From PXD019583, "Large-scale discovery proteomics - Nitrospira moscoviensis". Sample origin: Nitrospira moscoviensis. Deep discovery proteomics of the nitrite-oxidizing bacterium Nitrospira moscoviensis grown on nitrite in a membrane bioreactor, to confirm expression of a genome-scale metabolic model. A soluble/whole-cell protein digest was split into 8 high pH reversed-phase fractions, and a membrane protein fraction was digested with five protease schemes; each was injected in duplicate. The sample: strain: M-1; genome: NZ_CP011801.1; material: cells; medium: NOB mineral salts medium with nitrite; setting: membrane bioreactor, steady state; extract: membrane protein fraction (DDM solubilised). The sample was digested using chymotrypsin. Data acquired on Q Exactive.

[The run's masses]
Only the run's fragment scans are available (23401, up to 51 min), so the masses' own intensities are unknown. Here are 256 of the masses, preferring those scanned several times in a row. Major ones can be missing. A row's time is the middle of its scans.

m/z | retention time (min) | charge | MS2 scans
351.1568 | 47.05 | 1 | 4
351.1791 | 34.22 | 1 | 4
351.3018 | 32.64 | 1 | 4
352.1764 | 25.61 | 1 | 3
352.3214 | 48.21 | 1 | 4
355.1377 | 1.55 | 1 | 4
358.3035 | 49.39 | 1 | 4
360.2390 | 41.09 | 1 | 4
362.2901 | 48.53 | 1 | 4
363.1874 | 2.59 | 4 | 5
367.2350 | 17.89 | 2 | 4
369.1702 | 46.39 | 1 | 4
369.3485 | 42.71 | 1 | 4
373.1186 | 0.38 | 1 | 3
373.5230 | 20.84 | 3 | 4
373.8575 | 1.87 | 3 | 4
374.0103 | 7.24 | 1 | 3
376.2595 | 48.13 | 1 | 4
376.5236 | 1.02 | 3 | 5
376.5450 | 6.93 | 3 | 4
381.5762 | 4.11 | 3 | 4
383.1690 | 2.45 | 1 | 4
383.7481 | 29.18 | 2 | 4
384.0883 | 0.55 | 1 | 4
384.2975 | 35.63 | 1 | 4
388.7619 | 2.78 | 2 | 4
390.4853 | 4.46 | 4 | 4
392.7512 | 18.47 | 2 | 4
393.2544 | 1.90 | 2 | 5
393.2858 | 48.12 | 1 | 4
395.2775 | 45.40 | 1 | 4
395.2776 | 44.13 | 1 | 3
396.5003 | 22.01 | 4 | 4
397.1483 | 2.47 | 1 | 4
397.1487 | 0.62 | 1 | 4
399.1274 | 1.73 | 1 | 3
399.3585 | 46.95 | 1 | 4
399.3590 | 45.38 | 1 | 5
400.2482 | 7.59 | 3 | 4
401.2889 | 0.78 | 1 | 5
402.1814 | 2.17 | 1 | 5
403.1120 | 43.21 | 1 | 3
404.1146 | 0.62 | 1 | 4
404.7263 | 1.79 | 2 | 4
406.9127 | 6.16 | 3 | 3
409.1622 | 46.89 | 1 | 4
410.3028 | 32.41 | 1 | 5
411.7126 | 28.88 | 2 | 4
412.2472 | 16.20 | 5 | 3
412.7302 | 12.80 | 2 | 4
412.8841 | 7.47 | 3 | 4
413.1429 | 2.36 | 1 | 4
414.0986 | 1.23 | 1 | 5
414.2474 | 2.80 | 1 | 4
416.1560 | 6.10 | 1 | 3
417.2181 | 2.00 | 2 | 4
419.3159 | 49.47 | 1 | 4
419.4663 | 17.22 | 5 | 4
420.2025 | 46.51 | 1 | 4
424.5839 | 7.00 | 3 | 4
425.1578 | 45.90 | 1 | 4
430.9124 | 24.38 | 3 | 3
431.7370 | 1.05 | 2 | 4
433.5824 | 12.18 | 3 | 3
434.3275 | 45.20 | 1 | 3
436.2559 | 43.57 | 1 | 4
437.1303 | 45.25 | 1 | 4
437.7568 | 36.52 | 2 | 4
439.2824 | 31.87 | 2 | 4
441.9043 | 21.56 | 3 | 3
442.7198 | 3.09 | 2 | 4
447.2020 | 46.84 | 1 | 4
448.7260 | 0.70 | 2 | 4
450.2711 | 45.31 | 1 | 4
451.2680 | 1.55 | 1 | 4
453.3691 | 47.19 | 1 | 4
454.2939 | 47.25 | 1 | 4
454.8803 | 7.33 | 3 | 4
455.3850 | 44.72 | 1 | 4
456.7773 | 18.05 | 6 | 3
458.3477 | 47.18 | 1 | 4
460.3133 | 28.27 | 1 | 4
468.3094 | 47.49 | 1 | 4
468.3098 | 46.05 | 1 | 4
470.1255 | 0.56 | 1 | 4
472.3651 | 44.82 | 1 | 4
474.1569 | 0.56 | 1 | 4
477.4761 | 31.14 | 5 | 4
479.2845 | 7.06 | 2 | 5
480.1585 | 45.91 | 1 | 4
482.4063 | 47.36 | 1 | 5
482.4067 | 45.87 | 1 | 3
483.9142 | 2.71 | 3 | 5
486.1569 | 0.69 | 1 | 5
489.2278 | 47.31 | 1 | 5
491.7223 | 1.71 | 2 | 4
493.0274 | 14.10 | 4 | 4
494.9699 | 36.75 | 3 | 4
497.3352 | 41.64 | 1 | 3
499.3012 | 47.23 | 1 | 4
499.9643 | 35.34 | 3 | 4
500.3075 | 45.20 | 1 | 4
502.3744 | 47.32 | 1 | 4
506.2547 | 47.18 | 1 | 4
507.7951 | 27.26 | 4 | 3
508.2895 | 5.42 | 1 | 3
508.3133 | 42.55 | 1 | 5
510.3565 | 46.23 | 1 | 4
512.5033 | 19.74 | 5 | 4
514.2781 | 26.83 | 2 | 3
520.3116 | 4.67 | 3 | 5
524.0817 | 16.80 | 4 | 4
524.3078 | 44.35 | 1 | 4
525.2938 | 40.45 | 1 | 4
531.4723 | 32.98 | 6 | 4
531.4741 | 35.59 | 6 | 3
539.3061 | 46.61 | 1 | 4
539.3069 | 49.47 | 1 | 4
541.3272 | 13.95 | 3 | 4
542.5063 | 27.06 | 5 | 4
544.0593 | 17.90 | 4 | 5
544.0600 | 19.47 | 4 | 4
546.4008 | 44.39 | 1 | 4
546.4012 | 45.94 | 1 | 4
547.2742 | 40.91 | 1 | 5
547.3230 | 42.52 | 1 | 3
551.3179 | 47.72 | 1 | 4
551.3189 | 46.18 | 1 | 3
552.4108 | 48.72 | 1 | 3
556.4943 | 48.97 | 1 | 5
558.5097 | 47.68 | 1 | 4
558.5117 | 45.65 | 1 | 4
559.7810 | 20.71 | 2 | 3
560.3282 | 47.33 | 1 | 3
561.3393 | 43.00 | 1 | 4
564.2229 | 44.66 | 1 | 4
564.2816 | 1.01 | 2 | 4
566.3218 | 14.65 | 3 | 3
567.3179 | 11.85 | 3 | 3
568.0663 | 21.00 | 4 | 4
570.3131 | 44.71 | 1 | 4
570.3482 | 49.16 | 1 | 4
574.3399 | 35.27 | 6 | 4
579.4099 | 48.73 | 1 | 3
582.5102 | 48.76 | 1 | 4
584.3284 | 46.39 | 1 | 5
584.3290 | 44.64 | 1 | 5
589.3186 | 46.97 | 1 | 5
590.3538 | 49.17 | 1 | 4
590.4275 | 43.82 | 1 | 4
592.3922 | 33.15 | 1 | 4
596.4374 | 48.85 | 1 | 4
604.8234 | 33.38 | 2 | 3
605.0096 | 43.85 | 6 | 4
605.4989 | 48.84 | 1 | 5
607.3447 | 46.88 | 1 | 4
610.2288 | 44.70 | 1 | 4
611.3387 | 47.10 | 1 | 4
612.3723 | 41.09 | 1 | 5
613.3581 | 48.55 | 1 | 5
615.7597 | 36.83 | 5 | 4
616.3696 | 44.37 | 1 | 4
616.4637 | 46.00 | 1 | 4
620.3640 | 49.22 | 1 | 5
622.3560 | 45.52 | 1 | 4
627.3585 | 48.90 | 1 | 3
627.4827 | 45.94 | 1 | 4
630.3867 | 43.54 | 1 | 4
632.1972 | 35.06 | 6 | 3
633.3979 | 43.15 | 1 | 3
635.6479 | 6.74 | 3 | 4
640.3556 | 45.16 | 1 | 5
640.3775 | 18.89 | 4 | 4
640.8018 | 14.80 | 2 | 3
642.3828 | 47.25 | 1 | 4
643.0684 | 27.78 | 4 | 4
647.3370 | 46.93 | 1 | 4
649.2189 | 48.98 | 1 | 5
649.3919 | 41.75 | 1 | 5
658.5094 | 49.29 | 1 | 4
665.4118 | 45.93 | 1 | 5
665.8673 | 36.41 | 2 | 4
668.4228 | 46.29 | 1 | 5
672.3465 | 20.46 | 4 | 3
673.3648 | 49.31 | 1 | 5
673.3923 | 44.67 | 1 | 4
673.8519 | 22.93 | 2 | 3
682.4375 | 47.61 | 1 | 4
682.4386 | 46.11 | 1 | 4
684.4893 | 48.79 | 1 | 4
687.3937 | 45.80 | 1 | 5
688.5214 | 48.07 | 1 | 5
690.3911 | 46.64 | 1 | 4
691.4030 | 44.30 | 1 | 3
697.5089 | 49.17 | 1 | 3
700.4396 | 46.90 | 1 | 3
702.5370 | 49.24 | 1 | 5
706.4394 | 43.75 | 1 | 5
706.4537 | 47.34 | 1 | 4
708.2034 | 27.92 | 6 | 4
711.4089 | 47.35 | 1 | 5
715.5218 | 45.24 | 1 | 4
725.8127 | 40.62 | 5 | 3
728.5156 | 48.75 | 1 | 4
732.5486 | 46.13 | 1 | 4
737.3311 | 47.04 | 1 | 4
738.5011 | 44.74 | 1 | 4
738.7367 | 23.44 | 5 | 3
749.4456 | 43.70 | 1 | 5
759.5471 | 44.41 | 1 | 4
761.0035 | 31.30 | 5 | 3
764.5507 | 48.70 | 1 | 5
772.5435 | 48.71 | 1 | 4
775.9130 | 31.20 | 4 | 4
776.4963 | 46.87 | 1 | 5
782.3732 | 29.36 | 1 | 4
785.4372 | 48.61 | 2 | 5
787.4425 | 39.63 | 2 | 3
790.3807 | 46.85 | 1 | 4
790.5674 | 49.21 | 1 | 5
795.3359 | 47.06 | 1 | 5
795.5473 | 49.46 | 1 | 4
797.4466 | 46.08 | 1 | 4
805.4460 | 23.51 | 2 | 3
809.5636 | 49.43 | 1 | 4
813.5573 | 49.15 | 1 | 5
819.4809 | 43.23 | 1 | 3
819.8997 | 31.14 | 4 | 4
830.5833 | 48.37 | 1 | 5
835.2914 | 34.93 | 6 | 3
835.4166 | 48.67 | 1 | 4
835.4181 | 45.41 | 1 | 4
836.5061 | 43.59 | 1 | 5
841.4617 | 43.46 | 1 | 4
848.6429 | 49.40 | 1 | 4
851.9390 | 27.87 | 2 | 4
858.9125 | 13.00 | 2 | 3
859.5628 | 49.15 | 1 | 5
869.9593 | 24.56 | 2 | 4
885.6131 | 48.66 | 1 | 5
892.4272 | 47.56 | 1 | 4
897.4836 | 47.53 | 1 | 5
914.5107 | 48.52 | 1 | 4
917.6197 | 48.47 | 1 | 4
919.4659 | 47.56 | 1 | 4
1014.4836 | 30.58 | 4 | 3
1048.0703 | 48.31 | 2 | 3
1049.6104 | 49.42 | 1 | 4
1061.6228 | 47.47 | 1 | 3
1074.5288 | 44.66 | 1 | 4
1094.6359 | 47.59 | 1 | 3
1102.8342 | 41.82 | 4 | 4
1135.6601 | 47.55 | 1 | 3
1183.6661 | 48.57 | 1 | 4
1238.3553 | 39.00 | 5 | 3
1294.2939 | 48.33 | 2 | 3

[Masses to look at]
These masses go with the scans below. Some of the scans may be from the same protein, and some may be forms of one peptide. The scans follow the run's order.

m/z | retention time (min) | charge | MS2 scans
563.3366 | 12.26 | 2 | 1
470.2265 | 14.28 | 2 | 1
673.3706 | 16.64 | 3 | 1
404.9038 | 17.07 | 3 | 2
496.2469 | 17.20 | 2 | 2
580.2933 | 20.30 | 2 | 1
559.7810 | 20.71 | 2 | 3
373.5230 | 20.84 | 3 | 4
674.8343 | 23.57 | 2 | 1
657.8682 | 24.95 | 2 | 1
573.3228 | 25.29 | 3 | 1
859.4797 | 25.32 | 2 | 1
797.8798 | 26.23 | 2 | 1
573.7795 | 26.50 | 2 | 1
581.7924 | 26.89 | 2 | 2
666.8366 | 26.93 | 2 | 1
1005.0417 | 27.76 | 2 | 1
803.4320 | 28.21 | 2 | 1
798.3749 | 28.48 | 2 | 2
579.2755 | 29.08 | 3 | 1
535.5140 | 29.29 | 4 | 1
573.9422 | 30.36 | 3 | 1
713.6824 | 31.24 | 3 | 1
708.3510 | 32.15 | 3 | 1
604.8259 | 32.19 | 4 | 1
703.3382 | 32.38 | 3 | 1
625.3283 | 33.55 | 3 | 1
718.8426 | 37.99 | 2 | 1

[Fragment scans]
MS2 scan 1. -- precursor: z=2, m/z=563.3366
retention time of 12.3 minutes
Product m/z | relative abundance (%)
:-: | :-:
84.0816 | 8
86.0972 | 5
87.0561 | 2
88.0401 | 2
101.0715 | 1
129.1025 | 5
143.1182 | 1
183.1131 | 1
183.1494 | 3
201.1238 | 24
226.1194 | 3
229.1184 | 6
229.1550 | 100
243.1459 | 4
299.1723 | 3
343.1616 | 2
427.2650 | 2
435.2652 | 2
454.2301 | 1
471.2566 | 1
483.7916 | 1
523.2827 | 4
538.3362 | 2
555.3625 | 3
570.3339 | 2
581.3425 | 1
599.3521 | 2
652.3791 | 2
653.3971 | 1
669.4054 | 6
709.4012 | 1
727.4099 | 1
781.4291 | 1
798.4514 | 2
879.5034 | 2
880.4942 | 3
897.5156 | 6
Peak annotations: imm. K-NH3 (84.08), imm. L/I (86.10), imm. N (87.06), a(1) (88.04), imm. Q (101.07), a(2) (201.12), b(2) (229.12), y(2) (229.16), int NK (243.15), int QAV (299.17), b(3) (343.16), int KQAV (427.27), b(4)-NH3 (454.23), b(4) (471.26), b(5)-H2O (581.34), b(5) (599.35), b(6)-H2O (709.40), b(6) (727.41), b(7) (798.45), b(8)-H2O (879.50), b(8)-NH3 (880.49), b(8) (897.52)
Best match: DLNKKQAVPL (near certain)

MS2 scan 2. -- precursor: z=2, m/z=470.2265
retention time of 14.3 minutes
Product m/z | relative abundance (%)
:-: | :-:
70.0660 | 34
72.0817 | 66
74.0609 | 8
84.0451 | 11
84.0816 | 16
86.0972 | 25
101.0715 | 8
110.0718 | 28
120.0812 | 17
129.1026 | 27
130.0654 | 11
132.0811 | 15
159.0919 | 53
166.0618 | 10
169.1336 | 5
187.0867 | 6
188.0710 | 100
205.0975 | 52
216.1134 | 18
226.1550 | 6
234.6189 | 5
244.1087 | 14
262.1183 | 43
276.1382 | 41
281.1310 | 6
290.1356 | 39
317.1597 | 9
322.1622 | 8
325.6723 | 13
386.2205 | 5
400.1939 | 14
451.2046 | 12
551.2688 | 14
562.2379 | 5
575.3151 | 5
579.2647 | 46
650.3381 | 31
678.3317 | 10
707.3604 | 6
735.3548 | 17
Peak annotations: imm. V (72.08), imm. E-H2O (84.05), imm. Q (101.07), imm. H (110.07), imm. W (159.09), b(1) (166.06), y(1)-H2O (187.09), y(1) (205.10), y(2)-H2O (244.11), y(2) (262.12), b(4)-H2O^2+ (281.13), b(4)^2+ (290.14), b(2) (322.16), b(3) (451.20), a(4) (551.27), b(4)-NH3 (562.24), b(4) (579.26), a(5) (650.34), b(5) (678.33), a(6) (707.36), b(6) (735.35)
Best match: (fo)-HREQVGW (very likely)

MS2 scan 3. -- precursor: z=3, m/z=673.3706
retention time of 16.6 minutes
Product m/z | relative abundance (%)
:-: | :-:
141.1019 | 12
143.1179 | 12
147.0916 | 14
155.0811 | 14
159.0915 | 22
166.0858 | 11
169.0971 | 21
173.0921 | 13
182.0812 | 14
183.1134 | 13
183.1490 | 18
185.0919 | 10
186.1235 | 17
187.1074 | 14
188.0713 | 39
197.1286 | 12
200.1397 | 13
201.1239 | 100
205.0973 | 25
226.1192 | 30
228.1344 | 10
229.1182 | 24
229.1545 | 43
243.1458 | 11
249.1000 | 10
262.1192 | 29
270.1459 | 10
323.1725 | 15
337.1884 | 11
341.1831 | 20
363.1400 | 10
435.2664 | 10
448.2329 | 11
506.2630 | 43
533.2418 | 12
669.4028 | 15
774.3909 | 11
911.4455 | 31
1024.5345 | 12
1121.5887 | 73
Peak annotations: imm. W (159.09), a(2) (201.12), y(1) (205.10), b(2) (229.12), y(2) (262.12), y(6) (774.39), y(7) (911.45), y(8) (1024.53), y(9) (1121.59)
Best match: DLNKKQAVPLHREQVGW (very likely)

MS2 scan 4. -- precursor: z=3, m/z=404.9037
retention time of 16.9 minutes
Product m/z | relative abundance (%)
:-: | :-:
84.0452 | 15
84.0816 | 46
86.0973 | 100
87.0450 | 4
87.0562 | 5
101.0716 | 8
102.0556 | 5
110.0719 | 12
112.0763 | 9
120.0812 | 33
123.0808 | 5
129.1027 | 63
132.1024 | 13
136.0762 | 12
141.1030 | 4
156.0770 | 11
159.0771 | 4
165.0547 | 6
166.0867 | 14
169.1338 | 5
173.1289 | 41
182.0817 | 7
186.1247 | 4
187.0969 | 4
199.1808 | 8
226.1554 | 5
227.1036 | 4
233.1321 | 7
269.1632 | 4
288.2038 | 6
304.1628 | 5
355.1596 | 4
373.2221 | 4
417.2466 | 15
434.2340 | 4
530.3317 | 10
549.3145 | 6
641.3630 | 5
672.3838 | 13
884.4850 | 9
Peak annotations: imm. E-H2O (84.05), imm. K-NH3 (84.08), imm. L/I (86.10), imm. Q (101.07), imm. E (102.06), y(1) (132.10), a(2) (173.13), y(2) (288.20), int PEQ (355.16), y(3) (417.25), y(7)-NH3^2+ (434.23), y(4) (530.33), y(5)-NH3 (641.36), y(7) (884.49)
Best match: SLKPEQIERL (very likely)

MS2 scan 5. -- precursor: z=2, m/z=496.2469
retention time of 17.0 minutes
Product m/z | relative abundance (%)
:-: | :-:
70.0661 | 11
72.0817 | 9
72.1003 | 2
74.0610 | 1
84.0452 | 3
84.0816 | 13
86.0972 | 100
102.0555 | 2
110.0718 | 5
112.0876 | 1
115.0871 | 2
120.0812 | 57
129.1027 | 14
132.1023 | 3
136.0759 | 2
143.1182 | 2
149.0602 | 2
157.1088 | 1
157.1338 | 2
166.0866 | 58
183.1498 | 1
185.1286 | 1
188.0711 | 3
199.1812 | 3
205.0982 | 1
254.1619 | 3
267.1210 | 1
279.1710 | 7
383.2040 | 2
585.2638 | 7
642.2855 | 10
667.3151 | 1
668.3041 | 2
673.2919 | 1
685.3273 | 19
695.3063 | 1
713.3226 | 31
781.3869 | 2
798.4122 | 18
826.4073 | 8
Peak annotations: imm. P (70.07), imm. E-H2O (84.05), imm. L/I (86.10), imm. E (102.06), imm. R-NH3 (112.09), imm. F (120.08), int AL-CO (157.13), y(1) (166.09), int AL (185.13), b(2) (254.16), y(2) (279.17), b(3) (383.20), b(5) (585.26), b(6) (642.29), a(7) (685.33), b(7)-H2O (695.31), b(7) (713.32), a(8) (798.41), b(8) (826.41)
Best match: RPESDGALF (near certain)

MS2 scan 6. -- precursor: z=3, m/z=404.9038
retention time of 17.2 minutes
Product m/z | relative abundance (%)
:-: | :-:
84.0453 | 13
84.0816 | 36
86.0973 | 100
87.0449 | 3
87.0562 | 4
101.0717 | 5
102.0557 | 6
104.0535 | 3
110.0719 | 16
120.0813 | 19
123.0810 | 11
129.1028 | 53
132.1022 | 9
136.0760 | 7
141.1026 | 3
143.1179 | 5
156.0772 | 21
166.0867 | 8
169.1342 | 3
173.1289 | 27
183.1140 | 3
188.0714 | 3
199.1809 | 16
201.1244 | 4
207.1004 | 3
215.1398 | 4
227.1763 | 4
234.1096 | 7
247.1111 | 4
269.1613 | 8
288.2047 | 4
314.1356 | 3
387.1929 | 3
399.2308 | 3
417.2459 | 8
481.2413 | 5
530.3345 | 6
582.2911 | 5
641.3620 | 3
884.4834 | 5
The same precursor as scan 4 and at about the same time. The peaks in common include that scan's y(1), y(2), y(3), y(4) and y(7).
Peak annotations: imm. E-H2O (84.05), imm. K-NH3 (84.08), imm. L/I (86.10), imm. Q (101.07), imm. E (102.06), y(1) (132.10), a(2) (173.13), b(2)-H2O (183.11), b(2) (201.12), y(2) (288.20), prec-NH3^3+ (399.23), y(3) (417.25), y(4) (530.33), y(5)-NH3 (641.36), y(7) (884.48)
Best match: SLKPEQIERL (near certain)

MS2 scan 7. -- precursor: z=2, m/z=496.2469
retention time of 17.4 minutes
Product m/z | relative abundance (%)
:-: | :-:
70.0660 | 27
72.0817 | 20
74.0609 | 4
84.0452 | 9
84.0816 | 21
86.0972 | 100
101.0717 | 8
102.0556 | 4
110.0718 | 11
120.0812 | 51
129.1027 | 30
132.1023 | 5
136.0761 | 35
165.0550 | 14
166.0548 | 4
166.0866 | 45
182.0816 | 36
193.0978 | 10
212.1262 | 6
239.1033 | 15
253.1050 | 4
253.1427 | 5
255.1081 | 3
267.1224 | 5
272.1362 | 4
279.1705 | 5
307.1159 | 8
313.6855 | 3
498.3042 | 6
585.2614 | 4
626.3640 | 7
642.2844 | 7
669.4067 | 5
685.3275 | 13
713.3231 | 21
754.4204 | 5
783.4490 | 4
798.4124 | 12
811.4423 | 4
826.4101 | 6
Same precursor as scan 5 and at about the same time. Recurring here: scan 5's b(5), b(6), b(7), b(8), y(1) and y(2).
Peak annotations: imm. P (70.07), imm. E-H2O (84.05), imm. L/I (86.10), imm. E (102.06), imm. F (120.08), y(1) (166.09), y(2) (279.17), b(5) (585.26), b(6) (642.28), a(7) (685.33), b(7) (713.32), a(8) (798.41), b(8) (826.41)
Best match: RPESDGALF (near certain)

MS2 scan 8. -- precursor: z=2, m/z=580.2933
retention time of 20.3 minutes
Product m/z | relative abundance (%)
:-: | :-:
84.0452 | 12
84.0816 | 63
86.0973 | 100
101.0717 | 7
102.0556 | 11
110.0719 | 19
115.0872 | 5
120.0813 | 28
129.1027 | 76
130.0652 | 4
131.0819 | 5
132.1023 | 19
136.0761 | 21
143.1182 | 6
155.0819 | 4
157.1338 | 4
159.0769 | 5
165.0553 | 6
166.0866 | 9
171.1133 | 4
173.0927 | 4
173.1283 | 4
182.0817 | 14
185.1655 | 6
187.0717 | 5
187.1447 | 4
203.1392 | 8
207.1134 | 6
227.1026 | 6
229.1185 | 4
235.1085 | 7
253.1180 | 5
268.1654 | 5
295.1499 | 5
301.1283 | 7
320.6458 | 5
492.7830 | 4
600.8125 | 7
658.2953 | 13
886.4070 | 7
Peak annotations: imm. L/I (86.10), imm. H (110.07), y(1) (132.10), imm. Y (136.08), y(2) (203.14), b(2) (301.13), b(6)-H2O^2+ (320.65), b(6) (658.30), b(8) (886.41)
Best match: HYVNSGIDAAL (very likely)

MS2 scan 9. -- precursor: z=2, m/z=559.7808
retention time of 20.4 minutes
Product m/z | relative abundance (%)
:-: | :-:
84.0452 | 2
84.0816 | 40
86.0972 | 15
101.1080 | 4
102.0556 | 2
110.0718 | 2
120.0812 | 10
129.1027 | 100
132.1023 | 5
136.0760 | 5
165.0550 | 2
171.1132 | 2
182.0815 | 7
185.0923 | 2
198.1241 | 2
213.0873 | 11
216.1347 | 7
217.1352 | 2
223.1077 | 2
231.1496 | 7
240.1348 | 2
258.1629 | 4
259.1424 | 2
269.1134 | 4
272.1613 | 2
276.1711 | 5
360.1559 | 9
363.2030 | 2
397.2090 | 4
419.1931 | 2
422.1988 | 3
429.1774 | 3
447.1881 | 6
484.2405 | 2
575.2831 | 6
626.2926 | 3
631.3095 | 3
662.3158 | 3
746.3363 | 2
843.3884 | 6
Peak annotations: imm. K-NH3 (84.08), a(1) (101.11), imm. F (120.08), imm. Y (136.08), y(1) (182.08), b(2)-H2O (258.16), b(2)-NH3 (259.14), y(2) (269.11), b(2) (276.17), y(3) (397.21), y(7)^2+ (422.20), y(4) (484.24), y(5) (631.31), y(6) (746.34), y(7) (843.39)
Best match: KFPDFSKSY (near certain)

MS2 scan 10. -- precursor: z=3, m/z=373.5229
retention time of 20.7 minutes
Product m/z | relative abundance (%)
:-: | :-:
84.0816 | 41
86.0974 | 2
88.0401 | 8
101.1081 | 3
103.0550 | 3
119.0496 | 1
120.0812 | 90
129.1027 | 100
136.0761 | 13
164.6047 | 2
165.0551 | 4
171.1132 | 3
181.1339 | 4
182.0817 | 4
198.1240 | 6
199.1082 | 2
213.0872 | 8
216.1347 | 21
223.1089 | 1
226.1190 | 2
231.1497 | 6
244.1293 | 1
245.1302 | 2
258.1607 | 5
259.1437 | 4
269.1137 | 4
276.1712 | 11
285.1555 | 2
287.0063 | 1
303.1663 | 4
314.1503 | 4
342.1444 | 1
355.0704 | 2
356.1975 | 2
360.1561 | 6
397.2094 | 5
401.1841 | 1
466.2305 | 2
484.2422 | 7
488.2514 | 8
Same neutral mass as scan 9, in a different charge state and at about the same time. The peaks in common include that scan's b(2), y(1), y(2), y(3) and y(4).
Peak annotations: imm. K-NH3 (84.08), imm. D (88.04), a(1) (101.11), imm. F (120.08), imm. Y (136.08), y(1) (182.08), int SK-H2O (198.12), y(3)^2+ (199.11), int PD (213.09), int SK (216.13), int FP (245.13), b(2)-H2O (258.16), b(2)-NH3 (259.14), y(2) (269.11), b(2) (276.17), int SKS-H2O (285.16), int SKS (303.17), b(3)-NH3 (356.20), int FPD (360.16), y(3) (397.21), y(4)-H2O (466.23), y(4) (484.24), b(4) (488.25)
Best match: KFPDFSKSY (near certain)

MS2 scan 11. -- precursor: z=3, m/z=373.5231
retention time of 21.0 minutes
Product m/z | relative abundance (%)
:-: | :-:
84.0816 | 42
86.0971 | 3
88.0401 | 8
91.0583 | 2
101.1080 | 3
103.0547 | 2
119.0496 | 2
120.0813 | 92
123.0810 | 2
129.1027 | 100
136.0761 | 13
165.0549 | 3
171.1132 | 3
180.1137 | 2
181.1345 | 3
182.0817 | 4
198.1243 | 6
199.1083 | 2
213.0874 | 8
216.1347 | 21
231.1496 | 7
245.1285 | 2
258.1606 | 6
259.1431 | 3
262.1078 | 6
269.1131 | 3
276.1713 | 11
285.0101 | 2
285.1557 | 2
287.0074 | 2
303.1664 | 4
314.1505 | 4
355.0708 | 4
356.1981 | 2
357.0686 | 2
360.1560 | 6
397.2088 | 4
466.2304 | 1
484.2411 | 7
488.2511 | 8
Same neutral mass as scan 9, at another charge. The peaks in common include scan 9's b(2), y(1), y(2), y(3) and y(4).
Peak annotations: imm. K-NH3 (84.08), imm. D (88.04), a(1) (101.11), imm. F (120.08), imm. Y (136.08), y(1) (182.08), y(3)^2+ (199.11), b(2)-H2O (258.16), b(2)-NH3 (259.14), y(2) (269.11), b(2) (276.17), int SKS-H2O (285.16), int SKS (303.17), b(3)-NH3 (356.20), int FPD (360.16), y(3) (397.21), y(4)-H2O (466.23), y(4) (484.24), b(4) (488.25)
Best match: KFPDFSKSY (near certain)

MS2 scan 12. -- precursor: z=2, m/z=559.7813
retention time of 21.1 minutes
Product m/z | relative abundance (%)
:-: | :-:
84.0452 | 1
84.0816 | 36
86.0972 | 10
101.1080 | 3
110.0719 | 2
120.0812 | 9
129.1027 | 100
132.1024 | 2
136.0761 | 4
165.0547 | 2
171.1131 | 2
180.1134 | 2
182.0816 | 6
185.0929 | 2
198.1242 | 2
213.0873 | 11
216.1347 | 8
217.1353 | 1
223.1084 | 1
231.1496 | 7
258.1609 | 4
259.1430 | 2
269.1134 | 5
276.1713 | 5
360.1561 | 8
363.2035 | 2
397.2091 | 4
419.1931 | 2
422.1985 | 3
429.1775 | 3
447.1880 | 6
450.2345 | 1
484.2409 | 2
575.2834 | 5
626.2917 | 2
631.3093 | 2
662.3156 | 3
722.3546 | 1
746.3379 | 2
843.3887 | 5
Same neutral mass as scan 11, at another charge and at about the same time. The peaks in common include scan 11's b(2), y(1), y(2), y(3) and y(4).
Peak annotations: imm. K-NH3 (84.08), a(1) (101.11), imm. F (120.08), imm. Y (136.08), y(1) (182.08), b(2)-H2O (258.16), b(2)-NH3 (259.14), y(2) (269.11), b(2) (276.17), int FPD (360.16), int FSK (363.20), y(3) (397.21), y(7)^2+ (422.20), int PDFS (447.19), int FSKS (450.23), y(4) (484.24), int PDFSK (575.28), y(5) (631.31), int PDFSKS (662.32), b(6) (722.35), y(6) (746.34), y(7) (843.39)
Best match: KFPDFSKSY (near certain)

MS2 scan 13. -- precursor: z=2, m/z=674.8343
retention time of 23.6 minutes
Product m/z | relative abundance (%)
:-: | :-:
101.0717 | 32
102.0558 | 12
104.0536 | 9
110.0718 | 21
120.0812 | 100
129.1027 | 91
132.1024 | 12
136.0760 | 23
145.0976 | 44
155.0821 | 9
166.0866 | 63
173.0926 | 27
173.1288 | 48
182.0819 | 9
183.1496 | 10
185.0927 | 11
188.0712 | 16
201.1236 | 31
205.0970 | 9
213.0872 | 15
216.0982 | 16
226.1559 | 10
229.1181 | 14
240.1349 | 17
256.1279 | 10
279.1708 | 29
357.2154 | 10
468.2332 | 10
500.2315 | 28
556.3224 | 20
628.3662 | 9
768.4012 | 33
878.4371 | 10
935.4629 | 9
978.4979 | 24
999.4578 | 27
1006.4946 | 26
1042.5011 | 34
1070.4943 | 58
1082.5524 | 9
Relative to scan 5, this peptide measures about 357.17 Da heavier. The peaks in common include that scan's y(1) and y(2). Moved by the same mass: that scan's b(6) to 999.46 (b(9) here), b(7) to 1070.49 (b(10) here).
Peak annotations: imm. E (102.06), imm. M (104.05), imm. F (120.08), y(1) (166.09), y(2) (279.17), b(9)^2+ (500.23), b(8)-CH4SO (878.44), b(9)-CH4SO (935.46), b(9) (999.46), b(10)-CH4SO (1006.49), a(10) (1042.50), b(10) (1070.49)
Best match: M(ox)PLRPESDGALF (very likely)

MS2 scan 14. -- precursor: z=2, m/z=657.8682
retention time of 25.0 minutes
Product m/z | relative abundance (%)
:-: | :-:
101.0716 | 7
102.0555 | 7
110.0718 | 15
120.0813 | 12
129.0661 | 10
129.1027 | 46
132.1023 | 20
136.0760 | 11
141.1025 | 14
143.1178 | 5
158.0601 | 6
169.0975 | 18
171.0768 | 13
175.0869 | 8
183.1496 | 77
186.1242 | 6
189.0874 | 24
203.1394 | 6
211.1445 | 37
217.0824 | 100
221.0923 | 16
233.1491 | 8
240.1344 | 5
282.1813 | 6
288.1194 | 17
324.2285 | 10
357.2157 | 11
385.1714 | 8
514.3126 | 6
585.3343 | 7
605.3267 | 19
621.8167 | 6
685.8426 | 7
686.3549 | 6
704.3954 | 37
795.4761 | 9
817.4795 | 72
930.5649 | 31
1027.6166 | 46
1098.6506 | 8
Peak annotations: y(1) (132.10), int AP-CO (141.10), int AP (169.10), int PI-CO (183.15), a(2) (189.09), int PI (211.14), b(2) (217.08), y(2) (233.15), int API (282.18), b(3) (288.12), int PIL (324.23), b(4) (385.17), y(9)^2+ (514.31), y(5) (605.33), y(6) (704.40), y(7) (817.48), y(8) (930.56), y(9) (1027.62), y(10) (1098.65)
Best match: TDAPILVRTDTL (near certain)

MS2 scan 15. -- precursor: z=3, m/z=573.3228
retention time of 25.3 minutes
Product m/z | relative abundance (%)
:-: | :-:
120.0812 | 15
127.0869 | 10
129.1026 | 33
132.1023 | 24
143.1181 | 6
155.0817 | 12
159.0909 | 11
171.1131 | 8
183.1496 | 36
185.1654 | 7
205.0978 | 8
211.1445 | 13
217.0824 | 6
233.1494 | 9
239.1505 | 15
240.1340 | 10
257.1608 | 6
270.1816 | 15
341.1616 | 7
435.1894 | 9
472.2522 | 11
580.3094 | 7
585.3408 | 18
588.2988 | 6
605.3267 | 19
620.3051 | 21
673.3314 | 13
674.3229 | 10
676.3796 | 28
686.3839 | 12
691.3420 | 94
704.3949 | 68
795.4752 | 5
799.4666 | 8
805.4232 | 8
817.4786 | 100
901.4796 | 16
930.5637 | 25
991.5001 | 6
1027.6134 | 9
Relative to scan 14, the neutral mass is about 403.22 Da heavier. The peaks in common include scan 14's y(1), y(2), y(5), y(6), y(7), y(8) and y(9). Moved by the same mass: scan 14's b(2) to 620.31 (b(5) here), b(3) to 691.34 (b(6) here).
Peak annotations: imm. F (120.08), y(1) (132.10), int PI-CO (183.15), int PI (211.14), int TD (217.08), y(2) (233.15), b(2)-H2O (239.15), b(2)-NH3 (240.13), b(2) (257.16), int FTDA (435.19), int VRTD (472.25), y(5)-NH3 (588.30), y(5) (605.33), b(5) (620.31), b(6)-H2O (673.33), y(6)-H2O (686.38), b(6) (691.34), y(6) (704.39), y(7)-H2O (799.47), y(7) (817.48), b(8) (901.48), y(8) (930.56), y(9) (1027.61)
Best match: KQFTDAPILVRTDTL (near certain)

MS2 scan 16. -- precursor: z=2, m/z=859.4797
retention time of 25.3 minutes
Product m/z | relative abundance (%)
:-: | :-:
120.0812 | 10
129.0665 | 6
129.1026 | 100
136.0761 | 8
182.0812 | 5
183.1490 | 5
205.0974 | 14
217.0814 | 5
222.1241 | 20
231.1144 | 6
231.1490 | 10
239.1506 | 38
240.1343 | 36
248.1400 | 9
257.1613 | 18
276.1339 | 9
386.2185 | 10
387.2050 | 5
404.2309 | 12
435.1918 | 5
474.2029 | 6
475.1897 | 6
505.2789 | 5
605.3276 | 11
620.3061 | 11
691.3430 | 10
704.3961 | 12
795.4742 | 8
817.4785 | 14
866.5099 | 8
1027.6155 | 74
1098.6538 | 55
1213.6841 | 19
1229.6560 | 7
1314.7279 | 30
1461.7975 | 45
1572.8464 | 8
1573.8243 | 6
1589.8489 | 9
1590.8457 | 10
The same neutral mass as scan 15, in a different charge state and at about the same time. Shared peaks include that scan's b(2), b(5), b(6), y(5), y(6), y(7) and y(9).
Peak annotations: imm. F (120.08), int TD (217.08), b(2)-H2O (239.15), b(2)-NH3 (240.13), int QF-CO (248.14), b(2) (257.16), int QF (276.13), b(3)-H2O (386.22), b(3)-NH3 (387.21), b(3) (404.23), int FTDA (435.19), b(4) (505.28), y(5) (605.33), b(5) (620.31), b(6) (691.34), y(6) (704.40), y(7) (817.48), y(9) (1027.62), y(10) (1098.65), y(11) (1213.68), y(12) (1314.73), y(13) (1461.80), y(14) (1589.85), y(14) isotope (1590.85)
Best match: KQFTDAPILVRTDTL (near certain)

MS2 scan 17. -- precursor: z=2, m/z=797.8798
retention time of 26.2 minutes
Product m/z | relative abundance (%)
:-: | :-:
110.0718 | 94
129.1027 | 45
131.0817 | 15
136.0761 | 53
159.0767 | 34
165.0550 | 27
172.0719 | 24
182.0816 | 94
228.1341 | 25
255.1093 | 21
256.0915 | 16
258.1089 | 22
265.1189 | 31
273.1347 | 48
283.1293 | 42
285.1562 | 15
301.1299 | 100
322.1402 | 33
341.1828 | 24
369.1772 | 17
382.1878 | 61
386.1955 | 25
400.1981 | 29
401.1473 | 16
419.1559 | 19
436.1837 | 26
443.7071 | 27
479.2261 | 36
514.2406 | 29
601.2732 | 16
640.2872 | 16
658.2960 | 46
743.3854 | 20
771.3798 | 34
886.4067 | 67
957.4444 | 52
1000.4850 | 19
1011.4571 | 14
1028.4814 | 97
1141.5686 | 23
Compared with scan 8, this peptide measures about 435.17 Da heavier. Recurring here: scan 8's b(2), b(6) and b(8).
Peak annotations: imm. H (110.07), int GT-CO (131.08), imm. Y (136.08), int GT (159.08), int NG (172.07), y(1) (182.08), int LN (228.13), int DAA (258.11), y(2)-H2O (265.12), a(2) (273.13), y(2) (283.13), int LNG (285.16), b(2) (301.13), y(3)-H2O (322.14), b(3)-H2O (382.19), b(7)^2+ (386.20), b(3) (400.20), y(4)-H2O (436.18), b(8)^2+ (443.71), b(9)^2+ (479.23), b(4) (514.24), b(5) (601.27), b(6)-H2O (640.29), b(6) (658.30), a(7) (743.39), b(7) (771.38), b(8) (886.41), b(9) (957.44), a(10) (1000.49), b(10)-NH3 (1011.46), b(10) (1028.48), b(11) (1141.57)
Best match: HYVNSGIDAALNGTY (near certain)

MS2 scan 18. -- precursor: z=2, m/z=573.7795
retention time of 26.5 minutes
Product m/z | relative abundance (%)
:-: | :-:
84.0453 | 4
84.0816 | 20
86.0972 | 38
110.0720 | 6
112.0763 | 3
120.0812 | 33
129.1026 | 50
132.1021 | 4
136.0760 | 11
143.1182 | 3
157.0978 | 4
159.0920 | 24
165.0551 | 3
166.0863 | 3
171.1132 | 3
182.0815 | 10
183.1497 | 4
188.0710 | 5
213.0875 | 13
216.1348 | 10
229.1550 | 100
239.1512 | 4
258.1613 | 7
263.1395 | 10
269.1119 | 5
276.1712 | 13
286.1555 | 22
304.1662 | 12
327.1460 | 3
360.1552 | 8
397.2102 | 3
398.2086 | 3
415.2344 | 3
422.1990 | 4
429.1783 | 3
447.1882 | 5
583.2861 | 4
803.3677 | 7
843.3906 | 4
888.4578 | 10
Peak annotations: imm. K-NH3 (84.08), imm. F (120.08), a(1) (129.10), imm. Y (136.08), y(1) (182.08), y(2) (269.11), a(2) (276.17), b(2)-H2O (286.16), b(2) (304.17), int FPD (360.16), y(3) (397.21), y(7)^2+ (422.20), int PDFS (447.19), y(7) (843.39)
Best match: K(fo)FPDFSKSY (long shot); or (fo)-KFPDFSKSY (long shot)
The fragments leave the site open.

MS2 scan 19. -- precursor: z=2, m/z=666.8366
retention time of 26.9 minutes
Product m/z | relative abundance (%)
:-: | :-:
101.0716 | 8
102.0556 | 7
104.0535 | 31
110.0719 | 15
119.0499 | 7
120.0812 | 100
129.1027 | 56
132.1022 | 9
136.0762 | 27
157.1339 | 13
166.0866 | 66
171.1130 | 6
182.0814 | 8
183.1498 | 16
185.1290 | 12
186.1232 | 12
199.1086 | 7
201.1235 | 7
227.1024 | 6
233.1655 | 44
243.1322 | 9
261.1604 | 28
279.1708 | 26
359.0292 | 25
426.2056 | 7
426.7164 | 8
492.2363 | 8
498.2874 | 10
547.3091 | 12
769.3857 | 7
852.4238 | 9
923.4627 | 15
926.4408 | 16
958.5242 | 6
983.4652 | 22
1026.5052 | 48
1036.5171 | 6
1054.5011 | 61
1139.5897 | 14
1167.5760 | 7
Relative to scan 13, the neutral mass is about 16.00 Da lighter. Recurring here: scan 13's y(1) and y(2). Shifted by that mass, divided by the ion's charge: that scan's b(9) to 983.47, b(9)^2+ to 492.24, b(10) to 1054.50.
Peak annotations: imm. E (102.06), imm. M (104.05), imm. F (120.08), int AL-CO (157.13), y(1) (166.09), int AL (185.13), int PE-CO (199.11), int PE (227.10), y(2)-H2O (261.16), y(2) (279.17), b(9)^2+ (492.24), b(4) (498.29), b(8) (926.44), b(9) (983.47), a(10) (1026.51), b(10) (1054.50), a(11) (1139.59), b(11) (1167.58)
Best match: MPLRPESDGALF (very likely)

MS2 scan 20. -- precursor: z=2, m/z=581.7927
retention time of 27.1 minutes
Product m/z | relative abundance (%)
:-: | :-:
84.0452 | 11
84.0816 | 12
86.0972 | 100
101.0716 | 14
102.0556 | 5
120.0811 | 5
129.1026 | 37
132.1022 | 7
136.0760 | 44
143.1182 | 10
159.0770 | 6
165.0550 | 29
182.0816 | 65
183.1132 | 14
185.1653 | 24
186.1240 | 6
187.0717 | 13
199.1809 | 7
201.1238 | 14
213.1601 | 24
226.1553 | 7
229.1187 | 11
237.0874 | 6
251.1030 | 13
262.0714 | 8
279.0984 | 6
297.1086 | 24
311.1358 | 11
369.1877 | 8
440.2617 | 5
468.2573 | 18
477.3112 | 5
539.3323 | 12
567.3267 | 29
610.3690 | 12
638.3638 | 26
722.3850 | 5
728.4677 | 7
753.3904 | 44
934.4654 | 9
Peak annotations: imm. L/I (86.10), imm. Y (136.08), y(1) (182.08), a(2) (201.12), b(2) (229.12), y(2)-H2O (279.10), y(2) (297.11), int DPR (369.19), int PRDV (468.26), int PRDVV (567.33), int PRDVVA (638.36), y(8) (934.47)
Best match: LDPRDVVADY (toss-up); or LTHSVSAGLDY (long shot)
Another sequence also explains some of the peaks.

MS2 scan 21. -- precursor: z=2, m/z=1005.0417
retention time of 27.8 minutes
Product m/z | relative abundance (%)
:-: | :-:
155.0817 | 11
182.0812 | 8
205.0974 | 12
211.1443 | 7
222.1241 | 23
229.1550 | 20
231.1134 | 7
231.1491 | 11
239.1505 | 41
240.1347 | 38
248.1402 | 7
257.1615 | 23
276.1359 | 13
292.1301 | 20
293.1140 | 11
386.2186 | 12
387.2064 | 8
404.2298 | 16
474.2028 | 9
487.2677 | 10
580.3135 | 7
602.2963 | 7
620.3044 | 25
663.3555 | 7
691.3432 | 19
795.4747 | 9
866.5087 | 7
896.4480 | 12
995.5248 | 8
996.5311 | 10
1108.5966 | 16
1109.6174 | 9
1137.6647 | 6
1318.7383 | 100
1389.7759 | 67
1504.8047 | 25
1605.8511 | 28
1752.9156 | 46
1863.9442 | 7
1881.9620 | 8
Against scan 15, the neutral mass is about 291.12 Da heavier. The peaks in common include that scan's b(2), b(5) and b(6). Moved by the same mass: that scan's y(5) to 896.45 (y(7) here), y(6) to 995.52 (y(8) here), y(7) to 1108.60 (y(9) here), y(9) to 1318.74 (y(11) here).
Peak annotations: y(1) (182.08), int PI (211.14), b(2)-H2O (239.15), b(2)-NH3 (240.13), int QF-CO (248.14), b(2) (257.16), int QF (276.14), y(2)-H2O (292.13), y(2)-NH3 (293.11), b(3)-H2O (386.22), b(3)-NH3 (387.21), b(3) (404.23), b(4)-H2O (487.27), b(5)-H2O (602.30), b(5) (620.30), b(6) (691.34), y(7) (896.45), y(8) (995.52), prec-NH3^2+ (996.53), y(9) (1108.60), y(11) (1318.74), y(12) (1389.78), y(13) (1504.80), y(14) (1605.85), y(15) (1752.92), y(16)-NH3 (1863.94)
Best match: KQFTDAPILVRTDTLQY (near certain)

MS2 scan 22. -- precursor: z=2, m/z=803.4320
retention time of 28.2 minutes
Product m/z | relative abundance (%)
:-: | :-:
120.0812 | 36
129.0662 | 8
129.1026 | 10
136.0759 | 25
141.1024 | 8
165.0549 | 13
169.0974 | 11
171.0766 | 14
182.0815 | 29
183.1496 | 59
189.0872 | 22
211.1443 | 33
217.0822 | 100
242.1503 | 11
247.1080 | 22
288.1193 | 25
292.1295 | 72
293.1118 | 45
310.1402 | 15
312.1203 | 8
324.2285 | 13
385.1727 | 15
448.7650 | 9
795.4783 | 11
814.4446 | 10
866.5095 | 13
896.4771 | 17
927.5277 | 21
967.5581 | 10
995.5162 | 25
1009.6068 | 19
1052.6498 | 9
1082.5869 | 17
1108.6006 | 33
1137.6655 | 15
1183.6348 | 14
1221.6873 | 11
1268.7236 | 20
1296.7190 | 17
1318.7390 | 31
Relative to scan 14, the neutral mass is about 291.13 Da heavier. The peaks in common include scan 14's b(2), b(3) and b(4). Shifted by that mass: scan 14's y(6) to 995.52 (y(8) here), y(7) to 1108.60 (y(9) here), y(8) to 1221.69 (y(10) here), y(9) to 1318.74 (y(11) here).
Peak annotations: imm. Y (136.08), int AP-CO (141.10), int AP (169.10), y(1) (182.08), int PI-CO (183.15), a(2) (189.09), int PI (211.14), b(2) (217.08), int LQ (242.15), b(3) (288.12), y(2)-H2O (292.13), y(2)-NH3 (293.11), y(2) (310.14), int PIL (324.23), b(4) (385.17), b(8) (866.51), b(9) (967.56), y(8) (995.52), b(10) (1082.59), y(9) (1108.60), b(11) (1183.63), y(10) (1221.69), a(12) (1268.72), b(12) (1296.72), y(11) (1318.74)
Best match: TDAPILVRTDTLQY (near certain)

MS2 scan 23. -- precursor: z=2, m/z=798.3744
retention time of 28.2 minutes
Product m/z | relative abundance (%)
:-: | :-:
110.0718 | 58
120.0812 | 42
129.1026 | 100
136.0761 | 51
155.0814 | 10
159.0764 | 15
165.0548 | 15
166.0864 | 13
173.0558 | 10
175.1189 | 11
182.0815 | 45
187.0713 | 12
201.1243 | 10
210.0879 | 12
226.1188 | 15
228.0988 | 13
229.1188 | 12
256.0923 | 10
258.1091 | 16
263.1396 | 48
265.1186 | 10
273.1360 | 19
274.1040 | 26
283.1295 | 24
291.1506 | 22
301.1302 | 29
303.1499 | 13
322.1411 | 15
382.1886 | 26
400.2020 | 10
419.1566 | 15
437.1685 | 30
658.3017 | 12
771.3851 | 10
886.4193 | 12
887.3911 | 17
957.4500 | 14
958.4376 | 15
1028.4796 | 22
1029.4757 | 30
Against scan 17, this peptide measures about 0.99 Da heavier. The peaks in common include that scan's b(3), b(6), b(7), b(8), b(9), b(10), y(1) and y(2).
Peak annotations: imm. H (110.07), imm. Y (136.08), int GT (159.08), int N(deam)G (173.06), y(1) (182.08), int DA (187.07), int ID-CO (201.12), int ID (229.12), int N(deam)GT-H2O (256.09), int DAA (258.11), int YV (263.14), y(2)-H2O (265.12), a(2) (273.14), int N(deam)GT (274.10), y(2) (283.13), b(2) (301.13), y(3)-H2O (322.14), b(3)-H2O (382.19), b(3) (400.20), y(4)-H2O (437.17), b(6) (658.30), b(7) (771.39), b(8) (886.42), b(9) (957.45), b(10) (1028.48)
Best match: HYVNSGIDAALN(deam)GTY (very likely)

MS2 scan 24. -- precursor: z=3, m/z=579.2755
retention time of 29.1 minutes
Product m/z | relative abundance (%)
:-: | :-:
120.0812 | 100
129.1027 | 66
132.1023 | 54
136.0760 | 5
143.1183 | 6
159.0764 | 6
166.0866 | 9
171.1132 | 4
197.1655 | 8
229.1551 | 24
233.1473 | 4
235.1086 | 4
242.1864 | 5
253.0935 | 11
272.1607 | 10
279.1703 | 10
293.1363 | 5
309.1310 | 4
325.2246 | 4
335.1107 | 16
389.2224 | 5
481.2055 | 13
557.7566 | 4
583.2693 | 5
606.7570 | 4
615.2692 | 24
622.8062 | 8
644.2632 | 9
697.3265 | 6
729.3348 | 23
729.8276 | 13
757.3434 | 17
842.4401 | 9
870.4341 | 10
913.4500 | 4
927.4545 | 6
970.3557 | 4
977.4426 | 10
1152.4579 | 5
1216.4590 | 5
Peak annotations: imm. F (120.08), y(1) (132.10), b(2) (242.19), int HD (253.09), y(2) (279.17), b(3)-CH4SO (325.22), b(3) (389.22), int HDID (481.21), b(9)^2+ (557.76), b(10)-NH3^2+ (606.76), b(10)^2+ (615.27), b(8)-CH4SO (913.45), b(8) (977.44)
Best match: KIM(ox)VDENMHDIDFL (very likely); or KIMVDENM(ox)HDIDFL (long shot)
The fragments leave the site open.

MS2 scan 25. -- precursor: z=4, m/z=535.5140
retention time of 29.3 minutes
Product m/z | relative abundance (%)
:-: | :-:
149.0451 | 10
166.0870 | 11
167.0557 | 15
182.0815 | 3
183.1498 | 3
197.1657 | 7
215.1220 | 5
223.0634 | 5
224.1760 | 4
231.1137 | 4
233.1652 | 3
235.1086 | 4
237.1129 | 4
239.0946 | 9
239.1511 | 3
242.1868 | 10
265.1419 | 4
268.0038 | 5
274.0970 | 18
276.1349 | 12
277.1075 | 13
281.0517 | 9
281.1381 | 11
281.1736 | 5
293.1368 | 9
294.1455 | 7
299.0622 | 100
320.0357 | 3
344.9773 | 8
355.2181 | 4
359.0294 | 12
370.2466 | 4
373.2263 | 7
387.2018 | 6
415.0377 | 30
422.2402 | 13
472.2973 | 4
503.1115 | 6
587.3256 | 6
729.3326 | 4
Peak annotations: y(1) (166.09), b(2)-H2O (224.18), b(2) (242.19), y(2)-H2O (276.13), y(2) (294.15), b(3)-H2O (355.22), b(3) (373.23), y(3) (422.24), b(4) (472.30), b(5) (587.33), b(12)^2+ (729.33)
Best match: KIMVDENM(ox)HDIDFLKQF (near certain)

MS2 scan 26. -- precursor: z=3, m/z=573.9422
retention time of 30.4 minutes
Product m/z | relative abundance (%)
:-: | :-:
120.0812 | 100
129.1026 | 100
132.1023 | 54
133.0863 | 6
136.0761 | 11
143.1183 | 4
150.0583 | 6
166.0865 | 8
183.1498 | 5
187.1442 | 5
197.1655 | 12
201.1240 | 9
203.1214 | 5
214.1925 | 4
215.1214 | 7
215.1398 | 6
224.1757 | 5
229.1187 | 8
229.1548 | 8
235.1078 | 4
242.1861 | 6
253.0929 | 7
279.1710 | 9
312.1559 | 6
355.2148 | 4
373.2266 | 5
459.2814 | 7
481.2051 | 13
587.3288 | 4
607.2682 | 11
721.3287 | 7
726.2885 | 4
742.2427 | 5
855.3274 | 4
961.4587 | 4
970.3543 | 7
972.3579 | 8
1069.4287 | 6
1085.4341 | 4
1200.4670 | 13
Compared with scan 24, the neutral mass is about 16.00 Da lighter. The peaks in common include scan 24's b(2), y(1) and y(2). Shifted by that mass, divided by the ion's charge: scan 24's b(3) to 373.23, b(8) to 961.46, b(10)^2+ to 607.27.
Peak annotations: imm. F (120.08), y(1) (132.10), int DI-CO (201.12), a(2) (214.19), b(2)-H2O (224.18), int DI (229.12), b(2) (242.19), int HD (253.09), y(2) (279.17), b(3)-H2O (355.21), b(3) (373.23), int HDID (481.21), b(5) (587.33), b(10)^2+ (607.27), b(12)^2+ (721.33), b(8) (961.46)
Best match: KIMVDENMHDIDFL (near certain)

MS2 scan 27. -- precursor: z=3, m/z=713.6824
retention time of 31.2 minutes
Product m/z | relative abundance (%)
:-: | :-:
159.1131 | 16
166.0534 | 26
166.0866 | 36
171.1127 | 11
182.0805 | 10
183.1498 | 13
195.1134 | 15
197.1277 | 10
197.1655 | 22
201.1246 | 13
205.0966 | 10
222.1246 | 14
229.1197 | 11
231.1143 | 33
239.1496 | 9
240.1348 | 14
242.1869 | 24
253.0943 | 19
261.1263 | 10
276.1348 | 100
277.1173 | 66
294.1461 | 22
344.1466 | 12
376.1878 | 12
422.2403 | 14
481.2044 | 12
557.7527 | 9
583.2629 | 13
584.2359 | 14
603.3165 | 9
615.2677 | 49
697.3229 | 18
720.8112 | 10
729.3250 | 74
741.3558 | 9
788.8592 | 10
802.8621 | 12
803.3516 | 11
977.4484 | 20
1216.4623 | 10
Same neutral mass as scan 25, at another charge, but 2 min later. A modification may sit on another residue here, which would move the fragments between the two sites. Recurring here: that scan's b(2), b(12)^2+, y(1), y(2) and y(3).
Peak annotations: y(1) (166.09), b(3)^2+ (195.11), int DI-CO (201.12), int DI (229.12), b(2) (242.19), int HD (253.09), int IM(ox) (261.13), y(2)-H2O (276.13), y(2)-NH3 (277.12), y(2) (294.15), int VDE (344.15), int IDF (376.19), y(3) (422.24), int HDID (481.20), b(9)^2+ (557.75), b(5) (603.32), b(10)^2+ (615.27), b(12)-NH3^2+ (720.81), b(12)^2+ (729.33), b(13)^2+ (802.86), b(8) (977.45)
Best match: KIM(ox)VDENMHDIDFLKQF (very likely); or KIMVDENM(ox)HDIDFLKQF (long shot)
The fragments leave the site open.

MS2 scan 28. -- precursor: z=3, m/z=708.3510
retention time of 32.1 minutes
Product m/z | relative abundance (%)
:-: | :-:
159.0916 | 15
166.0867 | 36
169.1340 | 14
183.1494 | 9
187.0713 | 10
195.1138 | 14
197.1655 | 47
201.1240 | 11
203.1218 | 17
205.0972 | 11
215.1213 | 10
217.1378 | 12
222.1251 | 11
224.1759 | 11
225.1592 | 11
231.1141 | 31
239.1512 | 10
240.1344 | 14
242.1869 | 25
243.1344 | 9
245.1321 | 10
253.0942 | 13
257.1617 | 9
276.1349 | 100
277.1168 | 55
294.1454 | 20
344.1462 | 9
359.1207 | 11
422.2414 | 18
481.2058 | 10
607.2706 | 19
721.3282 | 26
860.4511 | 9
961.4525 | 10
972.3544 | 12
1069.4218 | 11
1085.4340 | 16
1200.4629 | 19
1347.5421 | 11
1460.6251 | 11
Compared with scan 27, this peptide measures about 15.99 Da lighter. Shared peaks include that scan's b(2), y(1), y(2) and y(3). Moved by the same mass, divided by the ion's charge: scan 27's b(8) to 961.45, b(10)^2+ to 607.27, b(12)^2+ to 721.33.
Peak annotations: y(1) (166.09), b(2)-H2O (224.18), b(2)-NH3 (225.16), b(2) (242.19), y(2)-H2O (276.13), y(2)-NH3 (277.12), y(2) (294.15), int VDE (344.15), int DEN (359.12), y(3) (422.24), int HDID (481.21), b(10)^2+ (607.27), b(12)^2+ (721.33), b(8) (961.45)
Best match: KIMVDENMHDIDFLKQF (very likely)

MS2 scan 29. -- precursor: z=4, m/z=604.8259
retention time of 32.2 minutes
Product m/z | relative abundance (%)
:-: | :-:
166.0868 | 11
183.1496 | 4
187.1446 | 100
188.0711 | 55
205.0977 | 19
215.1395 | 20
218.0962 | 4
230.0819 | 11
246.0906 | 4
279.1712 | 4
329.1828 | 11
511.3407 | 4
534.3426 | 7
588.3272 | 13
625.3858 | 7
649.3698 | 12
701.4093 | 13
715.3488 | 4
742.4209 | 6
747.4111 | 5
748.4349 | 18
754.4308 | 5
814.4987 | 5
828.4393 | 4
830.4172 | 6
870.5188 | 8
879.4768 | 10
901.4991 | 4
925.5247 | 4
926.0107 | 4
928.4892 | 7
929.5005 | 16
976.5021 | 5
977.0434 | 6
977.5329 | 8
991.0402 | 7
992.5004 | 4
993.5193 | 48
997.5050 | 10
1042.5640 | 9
Peak annotations: y(1) (205.10), b(7) (742.42), b(8) (870.52), b(17)^2+ (925.52), y(16)-H2O^2+ (928.49), b(18)^2+ (991.04)
Best match: SGRIQSLKPEQIERLGGMMVW isolated at M+1 (very likely)

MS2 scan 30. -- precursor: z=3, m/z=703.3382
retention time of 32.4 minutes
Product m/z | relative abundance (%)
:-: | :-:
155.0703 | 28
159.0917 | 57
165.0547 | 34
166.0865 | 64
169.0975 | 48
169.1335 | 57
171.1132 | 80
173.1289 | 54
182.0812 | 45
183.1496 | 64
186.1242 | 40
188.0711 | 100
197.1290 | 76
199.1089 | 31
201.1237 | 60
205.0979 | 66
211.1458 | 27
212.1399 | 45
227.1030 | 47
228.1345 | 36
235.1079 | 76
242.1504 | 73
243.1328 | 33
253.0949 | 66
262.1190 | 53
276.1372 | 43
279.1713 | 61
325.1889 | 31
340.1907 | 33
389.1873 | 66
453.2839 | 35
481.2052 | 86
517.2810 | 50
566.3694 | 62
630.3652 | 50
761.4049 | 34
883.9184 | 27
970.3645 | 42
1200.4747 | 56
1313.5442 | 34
Compared with scan 26, the neutral mass is about 388.19 Da heavier. Recurring here: scan 26's y(2). Moved by the same mass: scan 26's b(2) to 630.37 (b(6) here), b(3) to 761.40 (b(7) here).
Peak annotations: b(2) (171.11), b(3) (242.15), y(2) (279.17), b(4)-CH4SO (325.19), b(4) (389.19), b(5)-CH4SO (453.28), b(5) (517.28), b(6)-CH4SO (566.37), b(6) (630.37), b(7) (761.40)
Best match: LGAM(ox)KIMVDENMHDIDFL (very likely)

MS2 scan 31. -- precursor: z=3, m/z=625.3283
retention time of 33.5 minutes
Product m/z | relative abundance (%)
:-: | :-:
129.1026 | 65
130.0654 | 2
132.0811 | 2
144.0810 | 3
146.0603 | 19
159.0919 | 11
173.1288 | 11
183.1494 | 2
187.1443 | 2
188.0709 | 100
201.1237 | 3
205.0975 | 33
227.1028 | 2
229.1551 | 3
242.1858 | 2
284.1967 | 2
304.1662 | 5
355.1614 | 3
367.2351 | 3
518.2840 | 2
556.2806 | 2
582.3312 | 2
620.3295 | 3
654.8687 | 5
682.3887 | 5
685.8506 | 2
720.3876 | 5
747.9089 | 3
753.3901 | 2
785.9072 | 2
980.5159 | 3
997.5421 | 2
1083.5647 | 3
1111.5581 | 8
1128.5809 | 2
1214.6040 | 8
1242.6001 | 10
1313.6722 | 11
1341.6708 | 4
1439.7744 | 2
Peak annotations: imm. W (159.09), a(2) (173.13), b(2) (201.12), y(1) (205.10), y(2) (304.17), int PEQ (355.16), b(12)^2+ (654.87), b(13)^2+ (720.39), int PEQIER (753.39), b(14)^2+ (785.91), b(13) (1439.77)
Best match: SLKPEQIERLGGMMVW (very likely)

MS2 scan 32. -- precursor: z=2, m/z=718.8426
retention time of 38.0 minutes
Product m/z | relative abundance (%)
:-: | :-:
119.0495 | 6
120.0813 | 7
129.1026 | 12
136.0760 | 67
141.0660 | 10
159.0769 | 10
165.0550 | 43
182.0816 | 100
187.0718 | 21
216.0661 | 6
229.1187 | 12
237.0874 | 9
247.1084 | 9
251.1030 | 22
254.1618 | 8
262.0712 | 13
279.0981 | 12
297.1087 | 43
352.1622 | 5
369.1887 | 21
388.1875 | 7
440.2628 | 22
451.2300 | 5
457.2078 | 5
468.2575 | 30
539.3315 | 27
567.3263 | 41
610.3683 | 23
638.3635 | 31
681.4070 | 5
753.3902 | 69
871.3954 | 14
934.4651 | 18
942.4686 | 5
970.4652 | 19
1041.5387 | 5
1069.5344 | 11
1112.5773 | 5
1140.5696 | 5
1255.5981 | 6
Peak annotations: imm. Y (136.08), y(1) (182.08), a(2) (247.11), y(2)-H2O (279.10), y(2) (297.11), int DPR (369.19), b(3) (388.19), int PRDV (468.26), int PRDVV (567.33), int PRDVVA (638.36), b(7) (871.40), y(8) (934.47), a(8) (942.47), b(8) (970.47), a(9) (1041.54), b(9) (1069.53), a(10) (1112.58), b(10) (1140.57), b(11) (1255.60)
Best match: (pyro)-QYLDPRDVVADY (near certain)

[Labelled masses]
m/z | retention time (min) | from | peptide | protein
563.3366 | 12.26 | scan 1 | DLNKKQAVPL | Putative Nitrite oxidoreductase, alpha subunit (A0A0K2GJY5)
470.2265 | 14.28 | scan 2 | (fo)-HREQVGW | Putative Nitrite oxidoreductase, alpha subunit (A0A0K2GJY5)
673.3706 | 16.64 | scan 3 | DLNKKQAVPLHREQVGW | Putative Nitrite oxidoreductase, alpha subunit (A0A0K2GJY5)
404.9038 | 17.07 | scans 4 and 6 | SLKPEQIERL | Putative Nitrite oxidoreductase, alpha subunit (A0A0K2GJY5)
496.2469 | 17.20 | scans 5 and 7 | RPESDGALF | Putative Nitrite oxidoreductase, alpha subunit (A0A0K2GJY5)
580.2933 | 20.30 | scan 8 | HYVNSGIDAAL | Putative Nitrite oxidoreductase, alpha subunit (A0A0K2GJY5)
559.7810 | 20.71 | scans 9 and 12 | KFPDFSKSY | Putative Nitrite oxidoreductase, alpha subunit (A0A0K2GJY5)
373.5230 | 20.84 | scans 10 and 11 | KFPDFSKSY | Putative Nitrite oxidoreductase, alpha subunit (A0A0K2GJY5)
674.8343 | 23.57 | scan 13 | M(ox)PLRPESDGALF | Putative Nitrite oxidoreductase, alpha subunit (A0A0K2GJY5)
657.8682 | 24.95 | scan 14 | TDAPILVRTDTL | Putative Nitrite oxidoreductase, alpha subunit (A0A0K2GJY5)
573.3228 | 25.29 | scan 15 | KQFTDAPILVRTDTL | Putative Nitrite oxidoreductase, alpha subunit (A0A0K2GJY5)
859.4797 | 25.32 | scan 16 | KQFTDAPILVRTDTL | Putative Nitrite oxidoreductase, alpha subunit (A0A0K2GJY5)
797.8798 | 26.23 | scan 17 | HYVNSGIDAALNGTY | Putative Nitrite oxidoreductase, alpha subunit (A0A0K2GJY5)
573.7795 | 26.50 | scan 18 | K(fo)FPDFSKSY (only a guess) | Putative Nitrite oxidoreductase, alpha subunit (A0A0K2GJY5), if the peptide is right
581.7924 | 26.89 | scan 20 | LDPRDVVADY (uncertain) | Putative Nitrite oxidoreductase, alpha subunit (A0A0K2GJY5), if the peptide is right
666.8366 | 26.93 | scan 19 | MPLRPESDGALF | Putative Nitrite oxidoreductase, alpha subunit (A0A0K2GJY5)
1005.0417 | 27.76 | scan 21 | KQFTDAPILVRTDTLQY | Putative Nitrite oxidoreductase, alpha subunit (A0A0K2GJY5)
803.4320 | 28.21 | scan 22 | TDAPILVRTDTLQY | Putative Nitrite oxidoreductase, alpha subunit (A0A0K2GJY5)
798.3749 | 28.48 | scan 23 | HYVNSGIDAALN(deam)GTY | Putative Nitrite oxidoreductase, alpha subunit (A0A0K2GJY5)
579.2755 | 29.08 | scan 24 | KIM(ox)VDENMHDIDFL (site uncertain) | Putative Nitrite oxidoreductase, alpha subunit (A0A0K2GJY5)
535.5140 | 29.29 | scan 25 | KIMVDENM(ox)HDIDFLKQF | Putative Nitrite oxidoreductase, alpha subunit (A0A0K2GJY5)
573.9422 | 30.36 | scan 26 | KIMVDENMHDIDFL | Putative Nitrite oxidoreductase, alpha subunit (A0A0K2GJY5)
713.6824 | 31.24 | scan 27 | KIM(ox)VDENMHDIDFLKQF (site uncertain) | Putative Nitrite oxidoreductase, alpha subunit (A0A0K2GJY5)
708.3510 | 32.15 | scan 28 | KIMVDENMHDIDFLKQF | Putative Nitrite oxidoreductase, alpha subunit (A0A0K2GJY5)
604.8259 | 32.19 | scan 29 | SGRIQSLKPEQIERLGGMMVW isolated at M+1 | Putative Nitrite oxidoreductase, alpha subunit (A0A0K2GJY5)
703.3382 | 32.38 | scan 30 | LGAM(ox)KIMVDENMHDIDFL | Putative Nitrite oxidoreductase, alpha subunit (A0A0K2GJY5)
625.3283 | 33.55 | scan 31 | SLKPEQIERLGGMMVW | Putative Nitrite oxidoreductase, alpha subunit (A0A0K2GJY5)
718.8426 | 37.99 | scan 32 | (pyro)-QYLDPRDVVADY | Putative Nitrite oxidoreductase, alpha subunit (A0A0K2GJY5)

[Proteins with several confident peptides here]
- Scans 1, 2, 3, 4, 5, 6, 7, 8, 9, 10, 11, 12, 13, 14, 15, 16, 17, 19, 21, 22, 23, 24, 25, 26, 27, 28, 29, 30, 31 and 32: 19 peptides of Putative Nitrite oxidoreductase, alpha subunit (NITMOv2_4538, A0A0K2GJY5). These scans cover residues 349-467 of its 1145 residues. Scans 18 and 20 may belong here too.